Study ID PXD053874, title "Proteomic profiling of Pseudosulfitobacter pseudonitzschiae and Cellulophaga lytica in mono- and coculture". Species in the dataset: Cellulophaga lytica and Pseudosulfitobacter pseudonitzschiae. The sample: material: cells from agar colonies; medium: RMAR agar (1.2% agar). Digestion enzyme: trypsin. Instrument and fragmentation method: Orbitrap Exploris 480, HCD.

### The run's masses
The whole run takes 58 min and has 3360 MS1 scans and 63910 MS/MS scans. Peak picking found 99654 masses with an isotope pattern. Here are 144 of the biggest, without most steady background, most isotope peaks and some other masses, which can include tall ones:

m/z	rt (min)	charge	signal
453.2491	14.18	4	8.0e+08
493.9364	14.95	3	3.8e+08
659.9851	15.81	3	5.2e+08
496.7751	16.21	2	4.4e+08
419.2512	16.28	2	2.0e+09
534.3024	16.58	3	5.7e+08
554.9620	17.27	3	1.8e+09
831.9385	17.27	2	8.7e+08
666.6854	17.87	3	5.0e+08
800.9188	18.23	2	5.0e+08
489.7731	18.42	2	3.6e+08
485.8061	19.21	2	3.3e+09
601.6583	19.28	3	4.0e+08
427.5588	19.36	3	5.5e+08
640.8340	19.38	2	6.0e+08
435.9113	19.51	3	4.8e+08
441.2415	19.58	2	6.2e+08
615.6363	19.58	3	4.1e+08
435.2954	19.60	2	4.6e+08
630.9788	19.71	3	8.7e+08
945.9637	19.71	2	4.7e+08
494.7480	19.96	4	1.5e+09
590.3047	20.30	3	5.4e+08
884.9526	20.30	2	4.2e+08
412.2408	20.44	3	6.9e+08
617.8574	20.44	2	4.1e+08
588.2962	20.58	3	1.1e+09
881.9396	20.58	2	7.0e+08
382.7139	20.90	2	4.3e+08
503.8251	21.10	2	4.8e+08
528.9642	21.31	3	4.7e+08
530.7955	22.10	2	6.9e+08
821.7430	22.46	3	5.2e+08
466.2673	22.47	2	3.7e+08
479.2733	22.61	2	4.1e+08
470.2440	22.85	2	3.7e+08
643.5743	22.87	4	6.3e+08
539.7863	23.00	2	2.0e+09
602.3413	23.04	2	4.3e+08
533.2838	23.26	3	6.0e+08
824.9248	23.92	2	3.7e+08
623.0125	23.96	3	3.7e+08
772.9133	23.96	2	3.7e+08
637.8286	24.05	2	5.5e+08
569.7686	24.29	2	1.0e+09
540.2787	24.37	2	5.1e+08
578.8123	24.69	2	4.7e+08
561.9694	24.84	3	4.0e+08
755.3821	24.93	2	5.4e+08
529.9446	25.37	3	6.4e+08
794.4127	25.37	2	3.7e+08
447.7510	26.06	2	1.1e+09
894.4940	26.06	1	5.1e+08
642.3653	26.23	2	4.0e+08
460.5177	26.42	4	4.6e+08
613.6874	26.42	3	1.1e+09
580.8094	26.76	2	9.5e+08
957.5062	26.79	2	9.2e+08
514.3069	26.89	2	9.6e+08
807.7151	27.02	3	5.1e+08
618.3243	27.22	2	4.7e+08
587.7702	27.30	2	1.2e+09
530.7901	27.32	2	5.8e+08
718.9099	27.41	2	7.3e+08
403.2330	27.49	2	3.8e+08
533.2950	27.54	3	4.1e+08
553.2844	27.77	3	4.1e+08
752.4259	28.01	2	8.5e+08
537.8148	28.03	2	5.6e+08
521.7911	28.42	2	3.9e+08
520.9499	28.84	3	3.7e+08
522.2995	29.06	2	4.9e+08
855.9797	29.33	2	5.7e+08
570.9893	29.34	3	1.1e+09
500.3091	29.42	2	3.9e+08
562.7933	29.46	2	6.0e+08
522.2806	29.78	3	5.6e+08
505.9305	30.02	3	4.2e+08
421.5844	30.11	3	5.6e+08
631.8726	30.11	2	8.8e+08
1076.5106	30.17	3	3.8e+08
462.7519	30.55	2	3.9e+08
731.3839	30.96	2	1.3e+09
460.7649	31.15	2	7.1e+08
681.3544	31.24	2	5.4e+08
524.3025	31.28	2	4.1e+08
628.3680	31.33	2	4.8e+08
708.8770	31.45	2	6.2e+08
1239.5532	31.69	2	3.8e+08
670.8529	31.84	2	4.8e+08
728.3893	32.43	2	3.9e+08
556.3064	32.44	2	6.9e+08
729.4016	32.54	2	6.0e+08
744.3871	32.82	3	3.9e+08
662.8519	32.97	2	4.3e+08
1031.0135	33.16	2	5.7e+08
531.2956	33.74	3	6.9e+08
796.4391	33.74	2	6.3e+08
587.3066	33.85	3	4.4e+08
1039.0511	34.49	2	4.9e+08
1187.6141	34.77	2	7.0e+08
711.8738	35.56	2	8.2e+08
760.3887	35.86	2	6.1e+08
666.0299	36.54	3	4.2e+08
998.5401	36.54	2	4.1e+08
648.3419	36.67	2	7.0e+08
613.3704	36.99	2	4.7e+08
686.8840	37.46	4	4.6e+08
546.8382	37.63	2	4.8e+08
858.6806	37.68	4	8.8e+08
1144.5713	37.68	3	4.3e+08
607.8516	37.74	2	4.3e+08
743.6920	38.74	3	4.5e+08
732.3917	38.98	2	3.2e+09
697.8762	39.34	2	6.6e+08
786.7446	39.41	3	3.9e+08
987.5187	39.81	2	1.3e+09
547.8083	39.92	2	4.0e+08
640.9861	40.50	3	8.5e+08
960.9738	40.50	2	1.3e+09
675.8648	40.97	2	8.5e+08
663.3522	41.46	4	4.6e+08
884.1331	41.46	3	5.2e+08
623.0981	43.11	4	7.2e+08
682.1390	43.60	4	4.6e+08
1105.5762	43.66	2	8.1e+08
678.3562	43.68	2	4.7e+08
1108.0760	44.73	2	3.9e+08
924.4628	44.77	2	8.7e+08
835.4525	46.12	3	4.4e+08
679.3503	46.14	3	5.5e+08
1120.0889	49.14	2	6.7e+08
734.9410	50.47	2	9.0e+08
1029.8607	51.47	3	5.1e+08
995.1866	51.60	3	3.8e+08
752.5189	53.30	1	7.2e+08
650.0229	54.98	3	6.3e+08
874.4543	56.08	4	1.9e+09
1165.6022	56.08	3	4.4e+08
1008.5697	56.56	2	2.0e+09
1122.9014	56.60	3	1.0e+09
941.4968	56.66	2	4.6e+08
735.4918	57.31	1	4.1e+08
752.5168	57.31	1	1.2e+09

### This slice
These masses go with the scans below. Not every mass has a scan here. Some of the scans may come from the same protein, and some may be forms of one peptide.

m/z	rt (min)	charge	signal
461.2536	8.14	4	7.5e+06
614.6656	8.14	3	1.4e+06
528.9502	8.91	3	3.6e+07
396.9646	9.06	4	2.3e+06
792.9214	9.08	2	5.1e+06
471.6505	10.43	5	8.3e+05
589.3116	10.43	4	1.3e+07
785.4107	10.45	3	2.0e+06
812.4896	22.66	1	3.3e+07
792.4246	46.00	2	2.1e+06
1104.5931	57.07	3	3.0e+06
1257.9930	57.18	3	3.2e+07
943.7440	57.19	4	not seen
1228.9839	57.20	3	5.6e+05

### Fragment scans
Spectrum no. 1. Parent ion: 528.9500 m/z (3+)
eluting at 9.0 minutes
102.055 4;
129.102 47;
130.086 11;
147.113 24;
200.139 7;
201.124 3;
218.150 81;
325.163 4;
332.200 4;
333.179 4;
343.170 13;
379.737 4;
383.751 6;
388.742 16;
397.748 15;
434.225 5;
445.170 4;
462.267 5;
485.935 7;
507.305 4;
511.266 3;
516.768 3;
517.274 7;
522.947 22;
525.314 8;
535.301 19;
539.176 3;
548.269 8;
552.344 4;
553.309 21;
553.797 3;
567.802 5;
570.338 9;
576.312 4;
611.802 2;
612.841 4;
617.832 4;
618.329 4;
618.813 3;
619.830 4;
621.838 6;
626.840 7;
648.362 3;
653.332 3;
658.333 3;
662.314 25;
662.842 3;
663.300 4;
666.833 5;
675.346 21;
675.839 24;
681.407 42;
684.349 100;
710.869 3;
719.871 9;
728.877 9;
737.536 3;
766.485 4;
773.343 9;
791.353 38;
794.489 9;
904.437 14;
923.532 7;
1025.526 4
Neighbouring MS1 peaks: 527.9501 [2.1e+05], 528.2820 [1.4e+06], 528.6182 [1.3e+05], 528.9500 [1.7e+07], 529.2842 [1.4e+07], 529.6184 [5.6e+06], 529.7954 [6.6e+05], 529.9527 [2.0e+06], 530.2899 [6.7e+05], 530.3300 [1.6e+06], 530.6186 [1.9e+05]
What each peak is:
  102.06 a(1)
  129.10 y(1)-H2O
  130.09 y(1)-NH3
  147.11 y(1)
  200.14 y(2)-H2O
  201.12 y(2)-NH3
  218.15 y(2)
  325.16 b(3)-H2O
  332.20 b(6)-H2O++
  333.18 y(3)
  343.17 b(3)
  388.74 b(7)-H2O++
  397.75 b(7)++
  434.23 y(4)
  445.17 int NNTD
  462.27 b(8)++
  485.94 y(13)+++
  516.77 y(9)++
  522.95 parent-H2O+++
  525.31 a(5)
  535.30 b(5)-H2O
  548.27 y(5)
  553.31 b(5)
  567.80 b(10)-NH3++
  576.31 b(10)++
  617.83 b(11)-H2O++
  618.33 b(11)-NH3++
  621.84 y(11)++
  626.84 b(11)++
  662.31 y(6)
  675.35 b(12)-H2O++
  675.84 b(12)-NH3++
  681.41 b(6)
  684.35 b(12)++
  710.87 b(13)-H2O++
  719.87 b(13)++
  773.34 y(7)-H2O
  791.35 y(7)
  794.49 b(7)
  904.44 y(8)
  923.53 b(8)
Rank 1: EGRPIKIENNTDAK
Certainty: very strong

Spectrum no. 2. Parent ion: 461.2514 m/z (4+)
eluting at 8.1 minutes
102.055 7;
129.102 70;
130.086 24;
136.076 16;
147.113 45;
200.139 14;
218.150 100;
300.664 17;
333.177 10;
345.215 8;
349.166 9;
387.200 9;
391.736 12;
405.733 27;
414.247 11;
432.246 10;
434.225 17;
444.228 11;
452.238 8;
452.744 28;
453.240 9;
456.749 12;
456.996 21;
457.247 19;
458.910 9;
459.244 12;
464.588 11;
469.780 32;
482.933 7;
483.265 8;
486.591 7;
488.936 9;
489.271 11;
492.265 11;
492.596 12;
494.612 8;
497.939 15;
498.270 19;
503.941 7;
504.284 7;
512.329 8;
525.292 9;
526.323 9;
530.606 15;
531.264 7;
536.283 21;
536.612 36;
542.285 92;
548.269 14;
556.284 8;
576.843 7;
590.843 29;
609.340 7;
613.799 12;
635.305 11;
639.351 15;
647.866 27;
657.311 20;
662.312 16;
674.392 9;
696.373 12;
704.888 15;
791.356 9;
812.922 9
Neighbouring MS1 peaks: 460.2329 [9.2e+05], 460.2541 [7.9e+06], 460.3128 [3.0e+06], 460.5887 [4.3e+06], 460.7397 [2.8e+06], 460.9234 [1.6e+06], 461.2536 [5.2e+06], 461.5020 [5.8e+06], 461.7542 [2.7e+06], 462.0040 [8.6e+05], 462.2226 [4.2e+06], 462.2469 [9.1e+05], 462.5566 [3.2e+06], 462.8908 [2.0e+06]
Compared with scan 1, the neutral mass is about 257.15 Da heavier. Recurring here: that scan's y(1), y(2), y(3), y(4), y(5), y(6) and y(7). Moved by the same mass, divided by the ion's charge: that scan's b(7)++ to 526.32 (b(9)++ here), b(8)++ to 590.84 (b(10)++ here), b(10)++ to 704.89 (b(12)++ here), b(12)++ to 812.92 (b(14)++ here).
What each peak is:
  102.06 imm E
  129.10 y(1)-H2O
  130.09 y(1)-NH3
  147.11 y(1)
  200.14 y(2)-H2O
  218.15 y(2)
  300.66 b(5)++
  333.18 y(3)
  387.20 b(3)
  405.73 b(7)++
  432.25 b(11)+++
  434.23 y(4)
  456.75 parent-H2O++++
  457.00 parent-NH3++++
  457.25 parent-NH3++++ iso1
  469.78 b(8)++
  503.94 b(13)+++
  526.32 b(9)++
  542.29 b(14)+++
  548.27 y(5)
  590.84 b(10)++
  639.35 b(11)-NH3++
  647.87 b(11)++
  662.31 y(6)
  696.37 b(12)-NH3++
  704.89 b(12)++
  791.36 y(7)
  812.92 b(14)++
Rank 1: TREGRPIKIENNTDAK
Certainty: very strong

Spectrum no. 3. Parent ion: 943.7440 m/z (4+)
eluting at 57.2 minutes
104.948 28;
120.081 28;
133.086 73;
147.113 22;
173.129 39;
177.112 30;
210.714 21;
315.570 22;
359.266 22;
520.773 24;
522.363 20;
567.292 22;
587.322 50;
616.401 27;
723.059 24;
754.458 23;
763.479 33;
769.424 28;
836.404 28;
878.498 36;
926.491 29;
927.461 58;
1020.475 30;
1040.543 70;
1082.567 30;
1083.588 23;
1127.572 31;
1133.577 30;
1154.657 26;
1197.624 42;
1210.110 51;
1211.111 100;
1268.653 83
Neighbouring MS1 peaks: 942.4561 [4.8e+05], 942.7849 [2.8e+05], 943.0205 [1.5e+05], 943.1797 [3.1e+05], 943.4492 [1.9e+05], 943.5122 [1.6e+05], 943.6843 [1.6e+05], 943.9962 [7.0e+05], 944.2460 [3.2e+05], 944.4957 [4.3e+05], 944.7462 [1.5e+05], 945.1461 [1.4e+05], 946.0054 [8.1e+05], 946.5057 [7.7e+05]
What each peak is:
  120.08 imm F
  147.11 y(1)
  173.13 a(2)
  359.27 y(3)
  587.32 int PYVVQ
  616.40 y(6)
  763.48 y(7)
  769.42 b(7)-H2O
  878.50 y(8)
  1127.57 b(10)
  1197.62 y(11)
  1210.11 y(23)++
  1268.65 y(12)
Rank 1: SIPYVVQPDQIIPGVANYYATTIADGFDFASVLVK
Certainty: strong

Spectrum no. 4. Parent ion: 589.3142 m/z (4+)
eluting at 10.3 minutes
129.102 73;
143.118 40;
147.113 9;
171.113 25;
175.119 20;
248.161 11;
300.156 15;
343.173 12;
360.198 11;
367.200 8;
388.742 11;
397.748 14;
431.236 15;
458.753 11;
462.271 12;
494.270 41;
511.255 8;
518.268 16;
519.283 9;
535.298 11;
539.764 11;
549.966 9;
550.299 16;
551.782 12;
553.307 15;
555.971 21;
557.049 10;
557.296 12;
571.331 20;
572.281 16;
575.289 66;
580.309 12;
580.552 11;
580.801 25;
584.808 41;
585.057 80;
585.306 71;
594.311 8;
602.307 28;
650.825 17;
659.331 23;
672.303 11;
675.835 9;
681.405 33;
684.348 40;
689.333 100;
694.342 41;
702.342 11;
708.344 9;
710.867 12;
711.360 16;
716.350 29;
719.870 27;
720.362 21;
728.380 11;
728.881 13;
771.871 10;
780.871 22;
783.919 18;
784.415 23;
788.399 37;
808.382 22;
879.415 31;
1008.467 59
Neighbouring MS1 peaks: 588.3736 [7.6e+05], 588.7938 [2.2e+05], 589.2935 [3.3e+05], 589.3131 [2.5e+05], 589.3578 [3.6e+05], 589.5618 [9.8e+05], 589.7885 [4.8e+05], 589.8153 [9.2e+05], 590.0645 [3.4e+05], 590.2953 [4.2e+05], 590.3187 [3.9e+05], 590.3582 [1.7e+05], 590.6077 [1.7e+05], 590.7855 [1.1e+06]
Relative to scan 1, the neutral mass is about 769.40 Da heavier. The peaks in common include scan 1's b(3), b(5), b(6), b(7)++, b(8)++, b(12)++ and b(13)++.
What each peak is:
  175.12 y(1)
  343.17 b(3)
  360.20 y(3)
  388.74 b(7)-H2O++
  397.75 b(7)++
  431.24 y(4)
  458.75 y(9)++
  462.27 b(8)++
  494.27 y(10)++
  518.27 y(5)
  535.30 b(5)-H2O
  551.78 y(11)++
  553.31 b(5)
  555.97 b(15)+++
  557.05 y(21)++++
  557.30 y(21)++++ iso1
  575.29 y(6)
  584.81 parent-H2O++++
  585.06 parent-NH3++++
  585.31 parent-NH3++++ iso1
  602.31 y(12)++
  659.33 y(13)++
  672.30 y(7)-NH3
  675.84 b(12)-NH3++
  681.41 b(6)
  684.35 b(12)++
  689.33 y(7)
  710.87 b(13)-H2O++
  711.36 b(13)-NH3++
  716.35 y(14)++
  719.87 b(13)++
  771.87 y(15)-H2O++
  780.87 y(15)++
  783.92 b(14)++
  784.42 b(14)++ iso1
  788.40 y(8)
Rank 1: EGRPIKIENNTDAKVNGSANAR
Certainty: very strong
Further peaks fit a co-eluting peptide: AVEANPETYGK (2+), giving y(1) 147.11, b(2) 171.11, b(3) 300.16, y(3) 367.20, y(6) 694.34, y(7) 808.38, y(8) 879.42, y(9) 1008.47

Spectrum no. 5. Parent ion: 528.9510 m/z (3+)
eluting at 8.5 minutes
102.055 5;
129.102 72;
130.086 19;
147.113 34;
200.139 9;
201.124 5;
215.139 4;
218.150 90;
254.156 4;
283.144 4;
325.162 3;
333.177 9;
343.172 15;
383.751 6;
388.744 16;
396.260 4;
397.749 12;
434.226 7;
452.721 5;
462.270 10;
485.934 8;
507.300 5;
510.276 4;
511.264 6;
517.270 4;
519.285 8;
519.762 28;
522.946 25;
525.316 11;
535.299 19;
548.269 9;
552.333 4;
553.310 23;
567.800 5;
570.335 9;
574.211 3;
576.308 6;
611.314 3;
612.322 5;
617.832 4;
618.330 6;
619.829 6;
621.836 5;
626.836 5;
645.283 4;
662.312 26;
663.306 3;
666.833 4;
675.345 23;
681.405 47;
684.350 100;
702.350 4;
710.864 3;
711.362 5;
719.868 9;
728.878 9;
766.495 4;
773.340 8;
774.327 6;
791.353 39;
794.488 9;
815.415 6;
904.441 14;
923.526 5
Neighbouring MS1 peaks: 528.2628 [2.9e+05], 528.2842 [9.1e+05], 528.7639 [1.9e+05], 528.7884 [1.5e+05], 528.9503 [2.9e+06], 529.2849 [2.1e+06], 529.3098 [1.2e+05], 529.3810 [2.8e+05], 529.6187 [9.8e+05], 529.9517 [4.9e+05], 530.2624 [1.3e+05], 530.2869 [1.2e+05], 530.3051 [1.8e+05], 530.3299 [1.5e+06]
The same precursor as scan 1. The peaks in common include that scan's y(3), y(4), y(5), y(6), y(7), y(8), y(11)++ and y(13)+++.
What each peak is:
  102.06 a(1)
  129.10 y(1)-H2O
  130.09 y(1)-NH3
  147.11 y(1)
  200.14 y(2)-H2O
  201.12 y(2)-NH3
  218.15 y(2)
  325.16 b(3)-H2O
  333.18 y(3)
  343.17 b(3)
  388.74 b(7)-H2O++
  397.75 b(7)++
  434.23 y(4)
  452.72 y(8)++
  462.27 b(8)++
  485.93 y(13)+++
  522.95 parent-H2O+++
  525.32 a(5)
  535.30 b(5)-H2O
  548.27 y(5)
  553.31 b(5)
  567.80 b(10)-NH3++
  576.31 b(10)++
  617.83 b(11)-H2O++
  618.33 b(11)-H2O++ iso1
  621.84 y(11)++
  626.84 b(11)++
  645.28 y(6)-NH3
  662.31 y(6)
  675.35 b(12)-H2O++
  681.41 b(6)
  684.35 b(12)++
  710.86 b(13)-H2O++
  711.36 b(13)-H2O++ iso1
  719.87 b(13)++
  766.50 a(7)
  773.34 y(7)-H2O
  774.33 y(7)-NH3
  791.35 y(7)
  794.49 b(7)
  904.44 y(8)
  923.53 b(8)
Rank 1: EGRPIKIENNTDAK
Certainty: very strong

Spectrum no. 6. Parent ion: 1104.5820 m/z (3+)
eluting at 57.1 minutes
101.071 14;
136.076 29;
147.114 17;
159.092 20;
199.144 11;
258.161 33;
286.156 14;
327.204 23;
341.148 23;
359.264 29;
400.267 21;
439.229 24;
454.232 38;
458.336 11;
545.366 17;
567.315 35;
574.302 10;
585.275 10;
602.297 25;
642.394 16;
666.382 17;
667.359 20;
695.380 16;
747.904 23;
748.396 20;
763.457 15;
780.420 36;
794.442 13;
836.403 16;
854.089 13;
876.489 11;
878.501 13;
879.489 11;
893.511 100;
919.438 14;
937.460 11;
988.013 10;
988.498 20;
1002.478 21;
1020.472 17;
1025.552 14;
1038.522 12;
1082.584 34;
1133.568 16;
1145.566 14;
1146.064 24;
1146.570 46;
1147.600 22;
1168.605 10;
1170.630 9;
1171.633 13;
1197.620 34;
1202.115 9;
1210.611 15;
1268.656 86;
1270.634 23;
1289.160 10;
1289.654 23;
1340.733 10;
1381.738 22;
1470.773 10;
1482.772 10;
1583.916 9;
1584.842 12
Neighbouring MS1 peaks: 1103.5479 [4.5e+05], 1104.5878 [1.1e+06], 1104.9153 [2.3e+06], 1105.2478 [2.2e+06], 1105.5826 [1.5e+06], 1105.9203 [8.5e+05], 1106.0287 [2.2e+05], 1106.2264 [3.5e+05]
Against scan 3, this peptide measures about 460.22 Da lighter. The peaks in common include that scan's y(1), y(3), y(8), y(11) and y(12).
What each peak is:
  101.07 imm Q
  136.08 imm Y
  147.11 y(1)
  199.14 b(2)
  327.20 b(3)
  341.15 int QPD
  359.26 y(3)
  439.23 int PGVAN
  454.23 int PDQI
  458.34 y(4)
  545.37 y(5)
  567.32 int PDQII
  602.30 int PGVANY
  763.46 y(7)
  780.42 b(7)
  876.49 b(8)-NH3
  878.50 y(8)
  893.51 b(8)
  1025.55 y(9)
  1082.58 y(10)
  1197.62 y(11)
  1268.66 y(12)
  1381.74 y(13)
  1482.77 y(14)
Rank 1: VVQPDQIIPGVANYYATTIADGFDFASVLVK
Certainty: very strong

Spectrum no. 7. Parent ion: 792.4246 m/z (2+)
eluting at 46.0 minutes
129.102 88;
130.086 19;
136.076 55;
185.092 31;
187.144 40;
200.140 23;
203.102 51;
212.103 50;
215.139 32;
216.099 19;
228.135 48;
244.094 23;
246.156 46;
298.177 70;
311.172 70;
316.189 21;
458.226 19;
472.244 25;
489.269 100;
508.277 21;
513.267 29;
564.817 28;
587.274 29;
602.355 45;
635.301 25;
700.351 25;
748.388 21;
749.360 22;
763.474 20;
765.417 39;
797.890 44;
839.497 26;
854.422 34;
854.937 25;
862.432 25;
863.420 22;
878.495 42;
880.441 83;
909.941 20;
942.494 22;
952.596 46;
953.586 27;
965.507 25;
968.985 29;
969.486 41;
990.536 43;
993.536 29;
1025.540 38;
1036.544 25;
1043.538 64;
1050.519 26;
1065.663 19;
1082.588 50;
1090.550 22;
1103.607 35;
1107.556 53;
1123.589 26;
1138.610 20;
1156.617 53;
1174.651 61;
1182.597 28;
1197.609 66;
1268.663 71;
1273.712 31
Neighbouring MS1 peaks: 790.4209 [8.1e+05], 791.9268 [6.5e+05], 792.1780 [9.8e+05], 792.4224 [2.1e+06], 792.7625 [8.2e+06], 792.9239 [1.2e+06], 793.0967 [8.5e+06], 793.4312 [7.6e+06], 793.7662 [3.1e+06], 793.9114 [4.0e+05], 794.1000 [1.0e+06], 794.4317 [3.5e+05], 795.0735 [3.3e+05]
Relative to scan 6, this peptide measures about 1727.89 Da lighter. Shared peaks include scan 6's y(7), y(8), y(10), y(11) and y(12).
What each peak is:
  129.10 y(1)-H2O
  130.09 y(1)-NH3
  185.09 b(2)-H2O
  203.10 b(2)
  298.18 b(3)-H2O
  316.19 b(3)
  763.47 y(7)
  878.50 y(8)
  1082.59 y(10)
  1197.61 y(11)
  1268.66 y(12)
Rank 1: TTIADGFDFASVLVK
Certainty: strong

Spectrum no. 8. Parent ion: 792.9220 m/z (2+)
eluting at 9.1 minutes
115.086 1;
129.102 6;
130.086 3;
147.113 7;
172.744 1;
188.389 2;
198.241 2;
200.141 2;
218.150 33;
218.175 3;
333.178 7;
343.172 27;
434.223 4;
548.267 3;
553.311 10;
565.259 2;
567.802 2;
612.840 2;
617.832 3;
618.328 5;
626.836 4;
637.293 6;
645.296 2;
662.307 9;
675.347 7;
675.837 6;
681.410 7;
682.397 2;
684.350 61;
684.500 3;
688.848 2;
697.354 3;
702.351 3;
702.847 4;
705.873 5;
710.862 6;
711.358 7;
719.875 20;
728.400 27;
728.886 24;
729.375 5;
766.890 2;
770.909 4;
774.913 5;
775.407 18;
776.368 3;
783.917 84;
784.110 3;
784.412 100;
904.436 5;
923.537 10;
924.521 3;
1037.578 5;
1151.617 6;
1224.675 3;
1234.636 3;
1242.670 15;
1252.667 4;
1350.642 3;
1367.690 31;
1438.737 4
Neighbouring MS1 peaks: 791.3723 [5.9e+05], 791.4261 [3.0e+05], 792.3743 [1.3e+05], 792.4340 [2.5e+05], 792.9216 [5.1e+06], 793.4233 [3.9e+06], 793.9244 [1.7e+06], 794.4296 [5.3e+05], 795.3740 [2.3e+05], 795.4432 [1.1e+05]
The same neutral mass as scan 1, at another charge and at about the same time. The peaks in common include scan 1's b(13)++, y(1), y(2), y(3), y(4), y(5), y(6) and y(8).
What each peak is:
  129.10 y(1)-H2O
  130.09 y(1)-NH3
  147.11 y(1)
  200.14 y(2)-H2O
  218.15 y(2)
  333.18 y(3)
  343.17 b(3)
  434.22 y(4)
  548.27 y(5)
  553.31 b(5)
  567.80 b(10)-NH3++
  612.84 y(11)-H2O++
  617.83 b(11)-H2O++
  618.33 b(11)-NH3++
  626.84 b(11)++
  662.31 y(6)
  675.35 b(12)-H2O++
  675.84 b(12)-NH3++
  681.41 b(6)
  684.35 b(12)++
  710.86 b(13)-H2O++
  711.36 b(13)-NH3++
  719.88 b(13)++
  728.40 y(13)++
  783.92 parent-H2O++
  784.41 parent-NH3++
  904.44 y(8)
  923.54 b(8)
  1037.58 b(9)
  1151.62 b(10)
  1224.68 a(11)
  1242.67 y(11)
  1252.67 b(11)
  1367.69 b(12)
  1438.74 b(13)
Rank 1: EGRPIKIENNTDAK
Certainty: very strong

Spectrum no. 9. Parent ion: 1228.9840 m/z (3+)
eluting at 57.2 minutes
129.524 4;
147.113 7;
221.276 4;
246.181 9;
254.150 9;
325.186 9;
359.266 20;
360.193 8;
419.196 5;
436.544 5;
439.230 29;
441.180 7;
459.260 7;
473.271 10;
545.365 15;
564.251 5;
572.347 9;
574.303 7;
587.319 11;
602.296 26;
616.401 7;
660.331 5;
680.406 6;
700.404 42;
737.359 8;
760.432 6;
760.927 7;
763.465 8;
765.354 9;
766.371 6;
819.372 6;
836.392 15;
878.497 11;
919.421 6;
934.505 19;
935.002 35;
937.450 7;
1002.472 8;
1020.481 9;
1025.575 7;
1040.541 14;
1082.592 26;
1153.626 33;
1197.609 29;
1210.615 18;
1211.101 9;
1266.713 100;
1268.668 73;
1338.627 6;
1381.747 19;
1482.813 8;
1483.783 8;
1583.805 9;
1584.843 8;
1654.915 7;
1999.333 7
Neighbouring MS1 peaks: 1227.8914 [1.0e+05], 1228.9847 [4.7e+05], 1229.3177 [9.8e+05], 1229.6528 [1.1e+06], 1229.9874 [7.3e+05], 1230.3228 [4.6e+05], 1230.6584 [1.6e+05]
Relative to scan 3, the neutral mass is about 87.02 Da lighter. Shared peaks include that scan's y(1), y(3), y(6), y(7), y(8), y(11) and y(12). Shifted by that mass: scan 3's b(10) to 1040.54 (b(9) here).
What each peak is:
  147.11 y(1)
  246.18 y(2)
  254.15 int PGV
  325.19 int VQP
  359.27 y(3)
  360.19 int PYV
  439.23 int PGVAN
  441.18 int NYY
  459.26 int PYVV
  473.27 b(4)
  545.37 y(5)
  572.35 b(5)
  587.32 int PYVVQ
  602.30 int PGVANY
  616.40 y(6)
  700.40 b(6)
  763.47 y(7)
  878.50 y(8)
  1025.58 y(9)
  1040.54 b(9)
  1082.59 y(10)
  1153.63 b(10)
  1197.61 y(11)
  1266.71 b(11)
  1268.67 y(12)
  1381.75 y(13)
  1482.81 y(14)
  1583.81 y(15)
Rank 1: IPYVVQPDQIIPGVANYYATTIADGFDFASVLVK
Certainty: very strong

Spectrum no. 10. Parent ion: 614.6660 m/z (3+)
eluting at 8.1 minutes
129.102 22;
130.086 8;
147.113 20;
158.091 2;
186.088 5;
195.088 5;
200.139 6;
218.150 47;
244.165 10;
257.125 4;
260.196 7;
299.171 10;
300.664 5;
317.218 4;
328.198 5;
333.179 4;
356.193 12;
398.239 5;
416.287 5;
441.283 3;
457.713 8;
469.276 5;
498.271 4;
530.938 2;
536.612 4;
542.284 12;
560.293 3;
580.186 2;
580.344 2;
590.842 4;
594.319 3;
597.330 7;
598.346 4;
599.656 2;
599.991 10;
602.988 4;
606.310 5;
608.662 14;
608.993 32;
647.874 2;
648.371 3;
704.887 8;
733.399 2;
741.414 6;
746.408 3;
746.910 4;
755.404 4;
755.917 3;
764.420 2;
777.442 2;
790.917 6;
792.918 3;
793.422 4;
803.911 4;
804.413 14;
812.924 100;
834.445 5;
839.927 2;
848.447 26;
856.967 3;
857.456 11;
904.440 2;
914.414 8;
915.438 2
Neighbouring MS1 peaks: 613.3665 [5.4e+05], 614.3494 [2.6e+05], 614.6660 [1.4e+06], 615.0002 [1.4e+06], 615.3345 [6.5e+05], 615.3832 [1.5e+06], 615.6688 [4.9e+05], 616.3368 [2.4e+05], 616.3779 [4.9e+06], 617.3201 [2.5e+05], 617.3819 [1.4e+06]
Same neutral mass as scan 2, at another charge and at about the same time. The peaks in common include that scan's b(5)++, b(10)++, b(11)++, b(12)++, b(14)++, y(1), y(2) and y(3).
What each peak is:
  129.10 y(1)-H2O
  130.09 y(1)-NH3
  147.11 y(1)
  200.14 y(2)-H2O
  218.15 y(2)
  300.66 b(5)++
  333.18 y(3)
  590.84 b(10)++
  608.66 parent-H2O+++
  608.99 parent-NH3+++
  647.87 b(11)++
  648.37 b(11)++ iso1
  704.89 b(12)++
  746.41 b(13)-H2O++
  746.91 b(13)-H2O++ iso1
  755.40 b(13)++
  792.92 y(14)++
  793.42 b(7)-NH3
  803.91 b(14)-H2O++
  804.41 b(14)-NH3++
  812.92 b(14)++
  839.93 b(15)-NH3++
  848.45 b(15)++
  904.44 y(8)
Rank 1: TREGRPIKIENNTDAK
Certainty: very strong

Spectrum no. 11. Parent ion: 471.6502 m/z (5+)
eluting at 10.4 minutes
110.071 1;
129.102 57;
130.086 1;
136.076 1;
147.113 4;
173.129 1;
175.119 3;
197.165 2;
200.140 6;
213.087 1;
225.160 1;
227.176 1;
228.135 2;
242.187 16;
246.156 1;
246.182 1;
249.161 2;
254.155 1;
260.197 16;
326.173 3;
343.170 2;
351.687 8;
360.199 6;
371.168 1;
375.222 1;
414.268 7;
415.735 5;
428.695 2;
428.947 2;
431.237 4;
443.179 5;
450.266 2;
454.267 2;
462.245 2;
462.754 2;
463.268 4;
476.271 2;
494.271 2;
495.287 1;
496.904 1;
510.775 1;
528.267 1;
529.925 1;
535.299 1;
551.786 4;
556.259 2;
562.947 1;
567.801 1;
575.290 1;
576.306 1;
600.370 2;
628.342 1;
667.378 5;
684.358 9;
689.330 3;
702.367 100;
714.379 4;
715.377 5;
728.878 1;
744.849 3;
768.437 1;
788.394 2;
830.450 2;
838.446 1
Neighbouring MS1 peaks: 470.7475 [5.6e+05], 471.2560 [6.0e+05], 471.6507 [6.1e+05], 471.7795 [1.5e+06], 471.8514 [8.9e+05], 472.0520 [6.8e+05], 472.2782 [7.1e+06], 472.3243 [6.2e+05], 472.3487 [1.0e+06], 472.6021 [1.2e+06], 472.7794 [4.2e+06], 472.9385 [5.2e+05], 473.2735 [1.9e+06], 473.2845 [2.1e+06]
The same neutral mass as scan 4, at another charge and at about the same time. Shared peaks include that scan's y(1), y(3), y(4), y(6), y(7), y(8), y(10)++ and y(11)++.
What each peak is:
  175.12 y(1)
  246.16 y(2)
  343.17 b(3)
  360.20 y(3)
  431.24 y(4)
  494.27 y(10)++
  510.78 b(9)-NH3++
  535.30 b(5)-H2O
  551.79 y(11)++
  567.80 b(10)-NH3++
  575.29 y(6)
  576.31 b(10)++
  684.36 b(12)++
  689.33 y(7)
  788.39 y(8)
Rank 1: EGRPIKIENNTDAKVNGSANAR
Certainty: strong

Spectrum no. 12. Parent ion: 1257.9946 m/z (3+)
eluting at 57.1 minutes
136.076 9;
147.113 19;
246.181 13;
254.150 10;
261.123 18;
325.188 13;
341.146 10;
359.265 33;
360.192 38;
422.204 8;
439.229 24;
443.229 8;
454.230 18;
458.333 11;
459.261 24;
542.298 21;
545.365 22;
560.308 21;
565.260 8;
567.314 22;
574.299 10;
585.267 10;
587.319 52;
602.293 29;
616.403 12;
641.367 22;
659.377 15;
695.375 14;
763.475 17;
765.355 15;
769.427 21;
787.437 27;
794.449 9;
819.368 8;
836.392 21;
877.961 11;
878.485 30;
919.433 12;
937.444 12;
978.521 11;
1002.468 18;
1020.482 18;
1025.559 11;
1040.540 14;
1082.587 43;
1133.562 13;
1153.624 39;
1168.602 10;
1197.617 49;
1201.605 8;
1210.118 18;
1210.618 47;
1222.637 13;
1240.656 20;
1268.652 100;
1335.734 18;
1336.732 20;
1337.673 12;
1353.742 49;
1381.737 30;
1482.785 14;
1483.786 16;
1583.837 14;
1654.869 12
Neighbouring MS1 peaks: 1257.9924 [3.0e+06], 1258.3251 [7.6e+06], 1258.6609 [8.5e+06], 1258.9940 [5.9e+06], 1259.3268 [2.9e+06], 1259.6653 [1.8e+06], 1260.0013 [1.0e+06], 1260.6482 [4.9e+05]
Same neutral mass as scan 3, in a different charge state and at about the same time. Shared peaks include that scan's y(1), y(3), y(6), y(7), y(11), y(12) and y(23)++.
What each peak is:
  136.08 imm Y
  147.11 y(1)
  246.18 y(2)
  254.15 int PGV
  261.12 int PY
  325.19 int VQP
  341.15 int QPD
  359.27 y(3)
  360.19 int PYV
  439.23 int PGVAN
  443.23 b(4)-H2O
  454.23 int PDQI
  458.33 y(4)
  459.26 int PYVV
  542.30 b(5)-H2O
  545.37 y(5)
  560.31 b(5)
  567.31 int PDQII
  587.32 int PYVVQ
  602.29 int PGVANY
  616.40 y(6)
  641.37 b(6)-H2O
  659.38 b(6)
  763.48 y(7)
  769.43 b(7)-H2O
  787.44 b(7)
  1025.56 y(9)
  1082.59 y(10)
  1197.62 y(11)
  1201.61 y(23)-NH3++
  1210.12 y(23)++
  1210.62 y(23)++ iso1
  1222.64 b(11)-H2O
  1240.66 b(11)
  1268.65 y(12)
  1335.73 b(12)-H2O
  1336.73 b(12)-H2O iso1
  1353.74 b(12)
  1381.74 y(13)
  1482.79 y(14)
  1483.79 y(14) iso1
  1583.84 y(15)
  1654.87 y(16)
Rank 1: SIPYVVQPDQIIPGVANYYATTIADGFDFASVLVK
Certainty: very strong

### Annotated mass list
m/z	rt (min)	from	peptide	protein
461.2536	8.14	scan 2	TREGRPIKIENNTDAK	4Fe-4S ferredoxin iron-sulfur binding domain-containing protein (F0RCI3)
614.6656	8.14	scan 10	TREGRPIKIENNTDAK	4Fe-4S ferredoxin iron-sulfur binding domain-containing protein (F0RCI3)
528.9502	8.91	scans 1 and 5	EGRPIKIENNTDAK	4Fe-4S ferredoxin iron-sulfur binding domain-containing protein (F0RCI3)
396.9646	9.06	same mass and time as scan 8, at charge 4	EGRPIKIENNTDAK	4Fe-4S ferredoxin iron-sulfur binding domain-containing protein (F0RCI3)
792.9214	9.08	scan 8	EGRPIKIENNTDAK	4Fe-4S ferredoxin iron-sulfur binding domain-containing protein (F0RCI3)
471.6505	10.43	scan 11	EGRPIKIENNTDAKVNGSANAR	4Fe-4S ferredoxin iron-sulfur binding domain-containing protein (F0RCI3)
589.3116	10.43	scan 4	EGRPIKIENNTDAKVNGSANAR	4Fe-4S ferredoxin iron-sulfur binding domain-containing protein (F0RCI3)
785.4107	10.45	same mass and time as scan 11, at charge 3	EGRPIKIENNTDAKVNGSANAR	4Fe-4S ferredoxin iron-sulfur binding domain-containing protein (F0RCI3)
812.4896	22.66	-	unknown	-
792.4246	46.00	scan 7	TTIADGFDFASVLVK	4Fe-4S ferredoxin iron-sulfur binding domain-containing protein (F0RCI3)
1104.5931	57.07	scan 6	VVQPDQIIPGVANYYATTIADGFDFASVLVK	4Fe-4S ferredoxin iron-sulfur binding domain-containing protein (F0RCI3)
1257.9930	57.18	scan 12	SIPYVVQPDQIIPGVANYYATTIADGFDFASVLVK	4Fe-4S ferredoxin iron-sulfur binding domain-containing protein (F0RCI3)
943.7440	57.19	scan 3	SIPYVVQPDQIIPGVANYYATTIADGFDFASVLVK	4Fe-4S ferredoxin iron-sulfur binding domain-containing protein (F0RCI3)
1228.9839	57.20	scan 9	IPYVVQPDQIIPGVANYYATTIADGFDFASVLVK	4Fe-4S ferredoxin iron-sulfur binding domain-containing protein (F0RCI3)

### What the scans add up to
- Scans 1, 2, 3, 4, 5, 6, 7, 8, 9, 10, 11 and 12: 7 peptides of 4Fe-4S ferredoxin iron-sulfur binding domain-containing protein (Celly_1857, F0RCI3). These scans cover residues 78-136 of its 1041 residues.